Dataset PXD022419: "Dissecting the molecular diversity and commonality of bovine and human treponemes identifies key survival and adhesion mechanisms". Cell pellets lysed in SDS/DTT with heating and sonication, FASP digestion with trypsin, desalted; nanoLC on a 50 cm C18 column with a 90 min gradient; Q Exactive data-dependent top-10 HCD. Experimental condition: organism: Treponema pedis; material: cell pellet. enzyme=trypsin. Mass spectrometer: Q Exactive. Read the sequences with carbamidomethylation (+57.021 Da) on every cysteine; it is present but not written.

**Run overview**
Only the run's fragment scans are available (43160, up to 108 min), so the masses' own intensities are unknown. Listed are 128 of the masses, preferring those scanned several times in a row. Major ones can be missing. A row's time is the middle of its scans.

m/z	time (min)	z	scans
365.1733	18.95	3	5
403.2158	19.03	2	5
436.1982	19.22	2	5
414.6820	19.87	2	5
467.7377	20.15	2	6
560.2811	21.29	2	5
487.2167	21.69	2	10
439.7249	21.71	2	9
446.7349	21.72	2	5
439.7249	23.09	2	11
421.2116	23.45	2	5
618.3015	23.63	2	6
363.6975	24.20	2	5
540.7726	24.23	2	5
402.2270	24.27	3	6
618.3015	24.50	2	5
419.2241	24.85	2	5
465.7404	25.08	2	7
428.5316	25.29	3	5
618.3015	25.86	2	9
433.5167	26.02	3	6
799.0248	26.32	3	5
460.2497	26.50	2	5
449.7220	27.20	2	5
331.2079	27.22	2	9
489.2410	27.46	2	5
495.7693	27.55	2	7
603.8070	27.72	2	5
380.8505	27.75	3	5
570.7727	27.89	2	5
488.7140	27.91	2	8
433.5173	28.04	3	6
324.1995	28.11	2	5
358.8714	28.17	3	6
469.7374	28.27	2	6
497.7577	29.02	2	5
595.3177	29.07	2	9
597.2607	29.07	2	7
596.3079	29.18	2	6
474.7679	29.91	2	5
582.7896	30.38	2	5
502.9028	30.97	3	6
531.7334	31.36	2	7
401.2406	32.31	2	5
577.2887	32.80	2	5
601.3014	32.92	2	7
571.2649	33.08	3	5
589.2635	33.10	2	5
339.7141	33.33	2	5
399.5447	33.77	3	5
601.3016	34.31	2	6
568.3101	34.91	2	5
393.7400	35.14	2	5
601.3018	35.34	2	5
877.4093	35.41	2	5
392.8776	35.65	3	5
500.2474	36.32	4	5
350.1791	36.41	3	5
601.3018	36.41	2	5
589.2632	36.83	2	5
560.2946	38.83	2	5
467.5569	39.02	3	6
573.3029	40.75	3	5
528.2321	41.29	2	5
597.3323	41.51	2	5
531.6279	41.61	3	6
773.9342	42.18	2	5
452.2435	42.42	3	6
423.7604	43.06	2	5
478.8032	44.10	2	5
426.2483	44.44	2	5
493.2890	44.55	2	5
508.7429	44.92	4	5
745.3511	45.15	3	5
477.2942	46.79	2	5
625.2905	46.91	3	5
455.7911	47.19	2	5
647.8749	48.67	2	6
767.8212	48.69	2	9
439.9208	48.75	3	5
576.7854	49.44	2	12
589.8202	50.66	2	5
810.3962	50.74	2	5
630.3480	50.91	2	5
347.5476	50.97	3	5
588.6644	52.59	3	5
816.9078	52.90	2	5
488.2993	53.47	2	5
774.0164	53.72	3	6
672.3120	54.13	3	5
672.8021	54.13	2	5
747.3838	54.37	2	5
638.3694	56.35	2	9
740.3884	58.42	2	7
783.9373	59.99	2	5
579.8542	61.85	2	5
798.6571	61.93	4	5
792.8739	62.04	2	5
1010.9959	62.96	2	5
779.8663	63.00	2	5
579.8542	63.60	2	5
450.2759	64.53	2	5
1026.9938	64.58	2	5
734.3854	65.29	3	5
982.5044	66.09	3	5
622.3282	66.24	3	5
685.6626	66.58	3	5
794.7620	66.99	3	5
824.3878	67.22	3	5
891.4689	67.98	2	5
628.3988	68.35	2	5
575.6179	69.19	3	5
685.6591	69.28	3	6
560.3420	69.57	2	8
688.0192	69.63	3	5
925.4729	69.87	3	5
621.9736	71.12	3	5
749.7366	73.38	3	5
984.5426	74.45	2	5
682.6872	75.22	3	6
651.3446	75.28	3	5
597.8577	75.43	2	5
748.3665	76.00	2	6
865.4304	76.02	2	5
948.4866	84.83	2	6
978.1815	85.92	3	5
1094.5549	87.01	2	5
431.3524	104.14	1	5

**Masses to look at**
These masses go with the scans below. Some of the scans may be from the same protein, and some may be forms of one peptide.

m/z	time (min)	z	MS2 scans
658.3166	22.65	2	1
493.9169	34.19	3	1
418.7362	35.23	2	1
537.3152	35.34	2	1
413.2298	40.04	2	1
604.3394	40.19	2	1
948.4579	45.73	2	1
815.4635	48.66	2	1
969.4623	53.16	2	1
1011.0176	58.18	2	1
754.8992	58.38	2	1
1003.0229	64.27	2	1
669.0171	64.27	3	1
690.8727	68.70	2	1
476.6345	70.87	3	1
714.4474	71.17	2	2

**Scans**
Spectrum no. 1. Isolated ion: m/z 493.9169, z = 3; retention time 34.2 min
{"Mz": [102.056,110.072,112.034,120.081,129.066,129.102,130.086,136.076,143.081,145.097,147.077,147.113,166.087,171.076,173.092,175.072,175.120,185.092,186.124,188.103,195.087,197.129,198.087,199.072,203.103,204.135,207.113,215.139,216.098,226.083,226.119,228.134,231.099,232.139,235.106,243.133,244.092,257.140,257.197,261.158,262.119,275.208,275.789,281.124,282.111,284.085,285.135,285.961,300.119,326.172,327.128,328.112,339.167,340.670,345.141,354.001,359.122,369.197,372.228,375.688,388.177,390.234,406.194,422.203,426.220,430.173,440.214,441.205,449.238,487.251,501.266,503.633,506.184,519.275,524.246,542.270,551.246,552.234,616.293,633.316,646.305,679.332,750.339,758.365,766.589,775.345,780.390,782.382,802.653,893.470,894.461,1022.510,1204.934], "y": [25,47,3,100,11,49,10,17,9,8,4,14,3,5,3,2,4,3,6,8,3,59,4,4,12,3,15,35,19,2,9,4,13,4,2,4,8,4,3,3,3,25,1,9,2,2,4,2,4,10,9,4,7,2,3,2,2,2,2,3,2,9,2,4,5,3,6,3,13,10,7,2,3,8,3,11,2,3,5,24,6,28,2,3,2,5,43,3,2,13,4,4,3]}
Possible sequences:
1. ELNTEIFNEDKK	99%
From: Sodium:dicarboxylate symporter (TPE_2010, S6A8V4, Treponema pedis)
Fragment matches: 102.06: a1 | 120.08: imm. F | 129.10: y1-H2O | 130.09: y1-NH3 | 147.11: y1 | 215.14: a2 | 243.13: b2 | 257.20: y2-H2O | 275.21: y2 | 327.13: internal NTE-H2O | 339.17: b3-H2O | 345.14: internal NTE | 372.23: y3-H2O | 390.23: y3 | 440.21: b4-H2O | 501.27: y4-H2O | 506.18: internal FNED | 519.28: y4 | 616.29: y5-NH3 | 633.32: y5 | 780.39: y6 | 893.47: y7 | 1022.51: y8
Looks chimeric with: TADKVDGAVSFTEGYGHGR, 4+, precursor 492.49. Ions: 173.09: b2 | 175.12: y1 | 232.14: y2 | 369.20: y3 | 426.22: y4 | 646.31: y6 | 758.37: b8 | 775.35: y7

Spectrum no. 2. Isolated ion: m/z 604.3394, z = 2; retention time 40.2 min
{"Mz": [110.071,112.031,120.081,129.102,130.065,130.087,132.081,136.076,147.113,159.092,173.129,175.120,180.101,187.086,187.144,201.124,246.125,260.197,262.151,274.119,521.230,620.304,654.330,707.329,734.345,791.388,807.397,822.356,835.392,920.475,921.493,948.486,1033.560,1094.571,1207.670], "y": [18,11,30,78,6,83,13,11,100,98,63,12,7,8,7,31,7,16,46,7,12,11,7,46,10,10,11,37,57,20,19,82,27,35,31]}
Possible sequences:
1. ISFDRDTLLK	90%
From: Beta sliding clamp (dnaN, S5ZL25, Treponema pedis)
Fragment matches: 120.08: imm. F | 129.10: y1-H2O | 130.09: y1-NH3 | 147.11: y1 | 173.13: a2 | 201.12: b2 | 260.20: y2 | 734.35: b6 | 807.40: a7 | 835.39: b7 | 948.49: b8 | 1094.57: y9 | 1207.67: precursor

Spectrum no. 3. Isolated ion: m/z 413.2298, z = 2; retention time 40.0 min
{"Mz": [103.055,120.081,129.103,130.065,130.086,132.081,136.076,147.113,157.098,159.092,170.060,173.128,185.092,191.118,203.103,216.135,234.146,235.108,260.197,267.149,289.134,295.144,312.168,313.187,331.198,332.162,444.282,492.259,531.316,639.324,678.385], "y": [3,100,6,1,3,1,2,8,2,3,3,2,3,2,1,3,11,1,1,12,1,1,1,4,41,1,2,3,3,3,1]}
Possible sequences:
1. FFSIPSK	99%
From: Beta sliding clamp (dnaN, S5ZL25, Treponema pedis)
Fragment matches: 120.08: imm. F | 129.10: y1-H2O | 130.09: y1-NH3 | 147.11: y1 | 157.10: internal PS-CO | 185.09: internal PS | 216.14: y2-H2O | 234.15: y2 | 235.11: internal FS | 267.15: a2 | 295.14: b2 | 313.19: y3-H2O | 331.20: y3 | 444.28: y4 | 531.32: y5 | 678.39: y6

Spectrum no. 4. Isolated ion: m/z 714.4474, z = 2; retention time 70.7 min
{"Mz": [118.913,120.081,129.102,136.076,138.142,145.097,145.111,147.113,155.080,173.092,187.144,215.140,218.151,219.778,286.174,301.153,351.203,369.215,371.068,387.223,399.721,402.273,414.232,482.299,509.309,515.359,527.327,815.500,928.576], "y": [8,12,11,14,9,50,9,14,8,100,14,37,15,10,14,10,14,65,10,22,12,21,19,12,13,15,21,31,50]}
Possible sequences:
1. TALTILSNVLLAAK	99%
From: Beta sliding clamp (dnaN, S5ZL25, Treponema pedis)
Fragment matches: 129.10: y1-H2O | 145.10: a2 | 147.11: y1 | 155.08: b2-H2O | 173.09: b2 | 187.14: internal LT-CO | 215.14: internal LT | 218.15: y2 | 286.17: b3 | 301.15: internal SNV | 369.22: b4-H2O | 387.22: b4 | 402.27: y4 | 482.30: b5-H2O | 515.36: y5 | 815.50: y8 | 928.58: y9

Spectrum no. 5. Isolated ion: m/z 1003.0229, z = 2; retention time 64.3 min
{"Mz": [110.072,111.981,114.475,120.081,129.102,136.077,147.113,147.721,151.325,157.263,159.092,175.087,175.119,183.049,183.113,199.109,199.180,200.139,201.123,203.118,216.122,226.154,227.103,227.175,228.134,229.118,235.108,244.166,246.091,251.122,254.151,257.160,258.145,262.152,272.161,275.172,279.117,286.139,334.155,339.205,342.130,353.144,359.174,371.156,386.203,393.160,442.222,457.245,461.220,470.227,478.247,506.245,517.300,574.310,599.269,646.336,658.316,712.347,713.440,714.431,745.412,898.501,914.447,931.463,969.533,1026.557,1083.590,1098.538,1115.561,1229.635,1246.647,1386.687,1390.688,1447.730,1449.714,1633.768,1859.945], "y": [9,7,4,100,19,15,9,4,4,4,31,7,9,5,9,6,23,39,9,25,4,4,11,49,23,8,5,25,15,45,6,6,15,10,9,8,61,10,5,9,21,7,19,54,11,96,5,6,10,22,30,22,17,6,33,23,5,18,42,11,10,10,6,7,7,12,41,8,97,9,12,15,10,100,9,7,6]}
Possible sequences:
1. FMNIISALPSGEVELEQK	99%
From: Beta sliding clamp (dnaN, S5ZL25, Treponema pedis)
Fragment matches: 120.08: imm. F | 129.10: y1-H2O | 147.11: y1 | 251.12: a2 | 254.15: internal ISA-H2O | 257.16: y2-H2O | 258.15: y2-NH3 | 272.16: internal ISA | 275.17: y2 | 279.12: b2 | 286.14: internal GEV | 359.17: internal MNI | 371.16: internal PSGE | 386.20: y3-H2O | 393.16: b3 | 470.23: internal PSGEV | 478.25: a4 | 506.25: b4 | 517.30: y4 | 599.27: internal PSGEVE | 646.34: y5 | 745.41: y6 | 914.45: y8-NH3 | 969.53: b9-H2O | 1098.54: y10-NH3 | 1115.56: y10

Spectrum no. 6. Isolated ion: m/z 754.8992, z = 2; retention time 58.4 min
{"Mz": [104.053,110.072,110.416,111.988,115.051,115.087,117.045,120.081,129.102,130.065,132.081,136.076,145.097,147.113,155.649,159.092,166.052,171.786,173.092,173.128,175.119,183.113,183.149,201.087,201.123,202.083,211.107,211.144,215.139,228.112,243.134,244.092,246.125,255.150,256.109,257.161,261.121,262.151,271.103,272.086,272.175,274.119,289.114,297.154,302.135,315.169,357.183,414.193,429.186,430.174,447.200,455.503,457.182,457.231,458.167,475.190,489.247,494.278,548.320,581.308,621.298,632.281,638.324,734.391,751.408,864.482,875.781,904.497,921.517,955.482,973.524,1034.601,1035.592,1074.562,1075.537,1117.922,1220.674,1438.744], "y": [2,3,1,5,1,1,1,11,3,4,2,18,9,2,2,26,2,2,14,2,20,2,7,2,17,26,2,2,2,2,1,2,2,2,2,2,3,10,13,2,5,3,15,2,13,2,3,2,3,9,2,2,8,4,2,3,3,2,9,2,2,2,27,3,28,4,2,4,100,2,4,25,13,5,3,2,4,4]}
Possible sequences:
1. SNSWIGIIGSGYVR	99%
From: Sodium:dicarboxylate symporter (TPE_2010, S6A8V4, Treponema pedis)
Fragment matches: 136.08: imm. Y | 159.09: imm. W | 175.12: y1 | 202.08: b2 | 246.13: internal SW-CO | 256.11: internal SW-H2O | 257.16: y2-NH3 | 261.12: a3 | 271.10: b3-H2O | 272.09: b3-NH3 | 274.12: internal SW | 289.11: b3 | 315.17: internal IGSG | 447.20: a4 | 457.18: b4-H2O | 458.17: b4-NH3 | 475.19: b4 | 494.28: y4 | 581.31: y5 | 621.30: y6-NH3 | 638.32: y6 | 734.39: y7-NH3 | 751.41: y7 | 864.48: y8 | 904.50: y9-NH3 | 921.52: y9 | 1034.60: y10 | 1220.67: y11

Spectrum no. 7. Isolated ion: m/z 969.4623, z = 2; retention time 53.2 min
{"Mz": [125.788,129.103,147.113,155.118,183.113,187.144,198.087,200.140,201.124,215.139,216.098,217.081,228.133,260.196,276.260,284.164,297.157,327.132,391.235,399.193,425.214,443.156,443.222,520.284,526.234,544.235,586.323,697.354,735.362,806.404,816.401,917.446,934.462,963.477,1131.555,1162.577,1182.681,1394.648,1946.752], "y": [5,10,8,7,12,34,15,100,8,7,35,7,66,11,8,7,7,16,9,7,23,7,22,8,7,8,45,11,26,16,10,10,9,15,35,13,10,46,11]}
Possible sequences:
1. TISENDFPAFTEPNDIK	90%
From: Beta sliding clamp (dnaN, S5ZL25, Treponema pedis)
Fragment matches: 129.10: y1-H2O | 147.11: y1 | 187.14: a2 | 215.14: b2 | 260.20: y2 | 284.16: b3-H2O | 327.13: internal PND | 586.32: y5 | 697.35: y6-H2O | 816.40: y7 | 963.48: y8 | 1131.56: y10

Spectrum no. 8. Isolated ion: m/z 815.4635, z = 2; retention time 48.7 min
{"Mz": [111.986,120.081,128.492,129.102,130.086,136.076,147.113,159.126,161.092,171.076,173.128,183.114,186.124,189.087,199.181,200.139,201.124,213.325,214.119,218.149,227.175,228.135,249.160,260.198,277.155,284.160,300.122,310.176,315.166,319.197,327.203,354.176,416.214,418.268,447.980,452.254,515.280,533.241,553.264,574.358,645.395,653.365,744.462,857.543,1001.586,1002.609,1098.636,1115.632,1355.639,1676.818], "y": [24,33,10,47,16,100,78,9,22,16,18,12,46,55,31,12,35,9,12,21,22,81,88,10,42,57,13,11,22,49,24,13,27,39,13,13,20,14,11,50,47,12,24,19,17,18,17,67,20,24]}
Possible sequences:
1. TSLNVNGSIVAGVVTAK	99%
From: Sodium:dicarboxylate symporter (TPE_2010, S6A8V4, Treponema pedis)
Fragment matches: 129.10: y1-H2O | 130.09: y1-NH3 | 147.11: y1 | 161.09: a2 | 171.08: b2-H2O | 186.12: internal NV-CO | 189.09: b2 | 200.14: y2-H2O | 201.12: y2-NH3 | 214.12: internal NV | 218.15: y2 | 228.14: internal LN | 284.16: b3-H2O | 315.17: internal SLN | 319.20: y3 | 327.20: internal LNV | 416.21: b4 | 418.27: y4 | 515.28: b5 | 574.36: y6 | 645.40: y7 | 744.46: y8 | 857.54: y9 | 1001.59: y11 | 1115.63: y12

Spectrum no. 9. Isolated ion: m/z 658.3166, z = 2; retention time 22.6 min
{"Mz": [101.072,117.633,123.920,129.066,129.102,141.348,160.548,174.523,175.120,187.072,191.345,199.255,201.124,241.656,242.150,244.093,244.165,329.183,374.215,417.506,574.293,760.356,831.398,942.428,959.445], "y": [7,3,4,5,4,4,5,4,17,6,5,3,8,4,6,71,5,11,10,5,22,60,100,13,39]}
Possible sequences:
1. AGDLQAGEAEQAR	99%
From: Sodium:dicarboxylate symporter (TPE_2010, S6A8V4, Treponema pedis)
Fragment matches: 101.07: a2 | 129.07: b2 | 175.12: y1 | 187.07: internal GE | 242.15: internal LQ | 244.09: b3 | 374.22: y3 | 574.29: y5 | 760.36: y7 | 831.40: y8 | 942.43: b10 | 959.45: y9

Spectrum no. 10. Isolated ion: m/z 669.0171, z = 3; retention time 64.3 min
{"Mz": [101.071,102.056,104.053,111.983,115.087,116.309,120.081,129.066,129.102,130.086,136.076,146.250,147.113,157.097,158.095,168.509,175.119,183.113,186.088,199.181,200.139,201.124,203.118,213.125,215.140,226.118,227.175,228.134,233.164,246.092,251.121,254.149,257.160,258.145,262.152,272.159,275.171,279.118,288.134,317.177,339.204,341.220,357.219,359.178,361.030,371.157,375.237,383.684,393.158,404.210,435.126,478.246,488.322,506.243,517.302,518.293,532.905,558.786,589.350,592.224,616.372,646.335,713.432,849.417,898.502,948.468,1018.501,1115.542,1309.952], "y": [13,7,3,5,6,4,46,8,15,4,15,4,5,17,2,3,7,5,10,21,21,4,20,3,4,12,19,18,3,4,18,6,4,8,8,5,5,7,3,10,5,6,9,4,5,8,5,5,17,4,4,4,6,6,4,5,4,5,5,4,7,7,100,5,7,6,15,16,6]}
The same neutral mass as scan 5, in a different charge state and at about the same time. Shared peaks include scan 5's b2, b3, b4, y1, y2, y4, y5 and y10.
Possible sequences:
1. FMNIISALPSGEVELEQK	99%
From: Beta sliding clamp (dnaN, S5ZL25, Treponema pedis)
Fragment matches: 101.07: imm. Q | 102.06: imm. E | 104.05: imm. M | 120.08: imm. F | 129.10: y1-H2O | 130.09: y1-NH3 | 147.11: y1 | 251.12: a2 | 254.15: internal ISA-H2O | 257.16: y2-H2O | 258.15: y2-NH3 | 272.16: internal ISA | 275.17: y2 | 279.12: b2 | 371.16: internal PSGE | 393.16: b3 | 404.21: y3 | 478.25: a4 | 506.24: b4 | 517.30: y4 | 646.34: y5 | 1018.50: y9 | 1115.54: y10

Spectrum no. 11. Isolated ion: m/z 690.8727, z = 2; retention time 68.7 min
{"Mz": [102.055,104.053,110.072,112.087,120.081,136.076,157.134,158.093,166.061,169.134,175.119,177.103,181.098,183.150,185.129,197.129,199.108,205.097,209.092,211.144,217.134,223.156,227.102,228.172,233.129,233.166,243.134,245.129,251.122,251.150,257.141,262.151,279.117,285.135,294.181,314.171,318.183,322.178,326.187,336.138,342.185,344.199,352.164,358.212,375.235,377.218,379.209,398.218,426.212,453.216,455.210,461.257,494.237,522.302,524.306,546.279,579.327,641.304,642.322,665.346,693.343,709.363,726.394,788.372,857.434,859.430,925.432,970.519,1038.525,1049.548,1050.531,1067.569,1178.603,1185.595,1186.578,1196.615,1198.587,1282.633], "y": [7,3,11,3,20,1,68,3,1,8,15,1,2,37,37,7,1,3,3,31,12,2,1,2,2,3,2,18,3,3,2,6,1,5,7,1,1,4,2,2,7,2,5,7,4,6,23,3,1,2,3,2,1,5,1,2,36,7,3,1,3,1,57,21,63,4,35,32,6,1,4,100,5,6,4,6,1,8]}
Possible sequences:
1. ALEPLMFGFISR	99%
From: Sodium:dicarboxylate symporter (TPE_2010, S6A8V4, Treponema pedis)
Fragment matches: 102.06: imm. E | 104.05: imm. M | 112.09: imm. R-NH3 | 120.08: imm. F | 157.13: a2 | 158.09: y1-NH3 | 175.12: y1 | 177.10: internal FG-CO | 183.15: internal PL-CO | 185.13: b2 | 199.11: internal EP-CO | 205.10: internal FG | 209.09: internal EP-H2O | 211.14: internal PL | 227.10: internal EP | 243.13: internal LE | 251.12: internal MF-CO | 262.15: y2 | 279.12: internal MF | 314.17: b3 | 318.18: internal GFI | 336.14: internal MFG | 342.19: internal PLM | 352.16: internal FGF | 358.21: y3-NH3 | 375.24: y3 | 522.30: y4 | 524.31: b5 | 546.28: internal PLMFG | 579.33: y5 | 693.34: internal PLMFGF | 709.36: y6-NH3 | 726.39: y6 | 857.43: y7 | 859.43: b8 | 970.52: y8 | 1067.57: y9 | 1178.60: y10-H2O | 1196.62: y10

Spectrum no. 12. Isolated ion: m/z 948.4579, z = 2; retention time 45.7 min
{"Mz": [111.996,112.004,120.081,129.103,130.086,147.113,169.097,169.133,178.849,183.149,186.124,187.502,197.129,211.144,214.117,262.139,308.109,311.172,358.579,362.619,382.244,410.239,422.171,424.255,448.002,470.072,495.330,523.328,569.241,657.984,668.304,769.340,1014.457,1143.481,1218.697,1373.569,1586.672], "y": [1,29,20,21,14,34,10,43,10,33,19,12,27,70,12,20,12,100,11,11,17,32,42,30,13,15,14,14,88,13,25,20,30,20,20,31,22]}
Possible sequences:
1. IPVNVTEEGSTTVFCDK	99%
From: Beta sliding clamp (dnaN, S5ZL25, Treponema pedis)
Fragment matches: 120.08: imm. F | 129.10: y1-H2O | 130.09: y1-NH3 | 147.11: y1 | 169.13: internal PV-CO | 183.15: a2 | 186.12: internal VN-CO | 197.13: internal PV | 211.14: b2 | 214.12: internal VN | 262.14: y2 | 311.17: internal PVN | 410.24: internal PVNV | 422.17: y3 | 424.26: b4 | 495.33: a5 | 523.33: b5 | 569.24: y4 | 668.30: y5 | 769.34: y6 | 1014.46: y9 | 1143.48: y10 | 1373.57: y12 | 1586.67: y14

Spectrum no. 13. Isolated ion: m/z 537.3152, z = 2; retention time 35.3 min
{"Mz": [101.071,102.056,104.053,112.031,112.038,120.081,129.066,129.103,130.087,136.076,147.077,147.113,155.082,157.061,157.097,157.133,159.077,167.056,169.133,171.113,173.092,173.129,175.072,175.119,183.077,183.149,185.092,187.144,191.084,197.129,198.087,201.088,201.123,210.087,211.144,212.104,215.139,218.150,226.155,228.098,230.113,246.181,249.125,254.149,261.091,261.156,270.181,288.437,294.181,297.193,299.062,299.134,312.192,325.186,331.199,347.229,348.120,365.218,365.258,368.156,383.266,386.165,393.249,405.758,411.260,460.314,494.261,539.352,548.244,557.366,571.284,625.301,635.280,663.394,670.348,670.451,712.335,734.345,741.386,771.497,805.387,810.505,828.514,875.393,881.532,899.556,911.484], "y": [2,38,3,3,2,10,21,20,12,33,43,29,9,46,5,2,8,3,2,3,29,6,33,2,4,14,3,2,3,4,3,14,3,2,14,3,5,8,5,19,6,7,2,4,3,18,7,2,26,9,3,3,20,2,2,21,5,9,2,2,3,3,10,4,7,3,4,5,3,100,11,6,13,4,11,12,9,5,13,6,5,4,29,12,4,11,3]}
Possible sequences:
1. SSAGTLPLTVK	99%
From: Sodium:dicarboxylate symporter (TPE_2010, S6A8V4, Treponema pedis)
Fragment matches: 101.07: internal AG-CO | 129.07: internal AG | 129.10: y1-H2O | 130.09: y1-NH3 | 147.08: a2 | 147.11: y1 | 157.06: b2-H2O | 159.08: internal SA | 173.13: internal TV-CO | 175.07: b2 | 183.15: internal LP-CO | 187.14: internal TL-CO | 197.13: internal TL-H2O | 201.12: internal TV | 211.14: internal LP | 212.10: internal AGT-H2O | 215.14: internal TL | 228.10: b3-H2O | 230.11: internal AGT | 246.18: y2 | 270.18: y5-H2O++ | 294.18: internal TLP-H2O | 312.19: internal TLP | 347.23: y3 | 386.17: b5-H2O | 405.76: y8-H2O++ | 411.26: internal PLTV | 460.31: y4 | 539.35: y5-H2O | 557.37: y5 | 670.45: y6 | 771.50: y7 | 810.51: y8-H2O | 828.51: y8 | 899.56: y9
Looks chimeric with: AEYSMEFAK, 2+, precursor 538.24. Ions: 201.09: b2 | 218.15: y2 | 365.22: y3 | 494.26: y4 | 625.30: y5 | 712.34: y6 | 875.39: y7

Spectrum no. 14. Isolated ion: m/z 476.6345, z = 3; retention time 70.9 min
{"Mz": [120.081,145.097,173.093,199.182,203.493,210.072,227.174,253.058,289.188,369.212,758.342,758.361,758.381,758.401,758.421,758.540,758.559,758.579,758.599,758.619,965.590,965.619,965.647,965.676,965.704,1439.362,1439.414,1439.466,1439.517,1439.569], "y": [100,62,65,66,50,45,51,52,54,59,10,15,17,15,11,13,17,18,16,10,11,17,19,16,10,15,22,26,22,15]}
Possible sequences:
1. TALTILSNVLLAAK	60%
From: Beta sliding clamp (dnaN, S5ZL25, Treponema pedis), if the peptide is right
Fragment matches: 145.10: y3++ | 173.09: b2 | 289.19: y3 | 369.21: b4-H2O

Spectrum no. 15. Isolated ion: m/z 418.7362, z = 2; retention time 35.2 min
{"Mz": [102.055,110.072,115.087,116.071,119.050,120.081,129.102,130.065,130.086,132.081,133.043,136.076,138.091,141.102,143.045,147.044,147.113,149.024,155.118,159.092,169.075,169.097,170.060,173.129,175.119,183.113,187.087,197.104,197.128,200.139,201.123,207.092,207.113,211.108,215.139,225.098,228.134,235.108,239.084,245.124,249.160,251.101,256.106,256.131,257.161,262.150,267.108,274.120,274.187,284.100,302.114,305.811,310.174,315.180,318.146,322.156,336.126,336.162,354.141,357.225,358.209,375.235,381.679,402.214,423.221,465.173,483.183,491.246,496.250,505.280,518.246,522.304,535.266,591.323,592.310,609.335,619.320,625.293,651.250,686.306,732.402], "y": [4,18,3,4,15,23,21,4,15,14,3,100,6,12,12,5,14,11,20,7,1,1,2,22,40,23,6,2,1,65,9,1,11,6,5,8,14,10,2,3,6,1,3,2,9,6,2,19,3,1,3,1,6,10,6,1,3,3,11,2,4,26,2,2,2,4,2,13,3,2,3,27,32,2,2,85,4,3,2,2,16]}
Possible sequences:
1. NLSFTVR	98%
From: Sodium:dicarboxylate symporter (TPE_2010, S6A8V4, Treponema pedis)
Fragment matches: 120.08: imm. F | 175.12: y1 | 200.14: a2 | 211.11: b2-NH3 | 228.13: b2 | 257.16: y2-NH3 | 274.19: y2 | 357.23: y3-H2O | 358.21: y3-NH3 | 375.24: y3 | 505.28: y4-NH3 | 522.30: y4 | 591.32: y5-H2O | 592.31: y5-NH3 | 609.34: y5

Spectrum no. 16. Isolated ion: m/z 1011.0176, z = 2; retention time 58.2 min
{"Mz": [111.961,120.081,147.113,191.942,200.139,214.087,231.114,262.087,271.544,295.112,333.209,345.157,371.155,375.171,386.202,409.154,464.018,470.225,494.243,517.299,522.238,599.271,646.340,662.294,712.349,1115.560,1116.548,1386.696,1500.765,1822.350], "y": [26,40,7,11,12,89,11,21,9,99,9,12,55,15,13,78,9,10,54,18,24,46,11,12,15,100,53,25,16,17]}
Relative to scan 5, this peptide measures about 15.99 Da heavier. Shared peaks include scan 5's y1, y4, y5 and y10. Moved by the same mass: scan 5's b2 to 295.11, b3 to 409.15, b4 to 522.24.
Possible sequences:
1. FM(ox)NIISALPSGEVELEQK	90%
From: Beta sliding clamp (dnaN, S5ZL25, Treponema pedis)
Fragment matches: 120.08: imm. F | 147.11: y1 | 231.11: b2-CH4SO | 262.09: internal M(ox)N | 295.11: b2 | 345.16: b3-CH4SO | 371.16: internal PSGE | 375.17: internal M(ox)NI | 386.20: y3-H2O | 409.15: b3 | 470.23: internal PSGEV | 494.24: a4 | 517.30: y4 | 522.24: b4 | 599.27: internal PSGEVE | 646.34: y5 | 1115.56: y10

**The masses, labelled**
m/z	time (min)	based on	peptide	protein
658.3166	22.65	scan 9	AGDLQAGEAEQAR	Sodium:dicarboxylate symporter (S6A8V4)
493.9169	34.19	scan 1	ELNTEIFNEDKK	Sodium:dicarboxylate symporter (S6A8V4)
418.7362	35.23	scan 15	NLSFTVR	Sodium:dicarboxylate symporter (S6A8V4)
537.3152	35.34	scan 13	SSAGTLPLTVK	Sodium:dicarboxylate symporter (S6A8V4)
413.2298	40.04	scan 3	FFSIPSK	dnaN
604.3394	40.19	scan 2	ISFDRDTLLK	dnaN
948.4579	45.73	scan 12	IPVNVTEEGSTTVFCDK	dnaN
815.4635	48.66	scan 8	TSLNVNGSIVAGVVTAK	Sodium:dicarboxylate symporter (S6A8V4)
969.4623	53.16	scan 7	TISENDFPAFTEPNDIK	dnaN
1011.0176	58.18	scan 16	FM(ox)NIISALPSGEVELEQK	dnaN
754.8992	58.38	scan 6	SNSWIGIIGSGYVR	Sodium:dicarboxylate symporter (S6A8V4)
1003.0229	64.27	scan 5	FMNIISALPSGEVELEQK	dnaN
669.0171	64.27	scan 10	FMNIISALPSGEVELEQK	dnaN
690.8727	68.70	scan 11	ALEPLMFGFISR	Sodium:dicarboxylate symporter (S6A8V4)
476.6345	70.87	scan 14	TALTILSNVLLAAK (uncertain)	dnaN, if the peptide is right
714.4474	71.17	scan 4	TALTILSNVLLAAK	dnaN

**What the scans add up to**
- Scans 1, 6, 8, 9, 11, 13 and 15: 7 peptides of Sodium:dicarboxylate symporter (TPE_2010, S6A8V4, Treponema pedis). These scans cover residues 32-38, 67-80, 139-151, 300-322, 430-446 and 450-461 of its 463 residues.
- Scans 2, 3, 4, 5, 7, 10, 12 and 16: 6 peptides of Beta sliding clamp (dnaN, S5ZL25, Treponema pedis). These scans cover residues 3-12, 25-38, 57-91 and 110-133 of its 367 residues. Scan 14 may belong here too.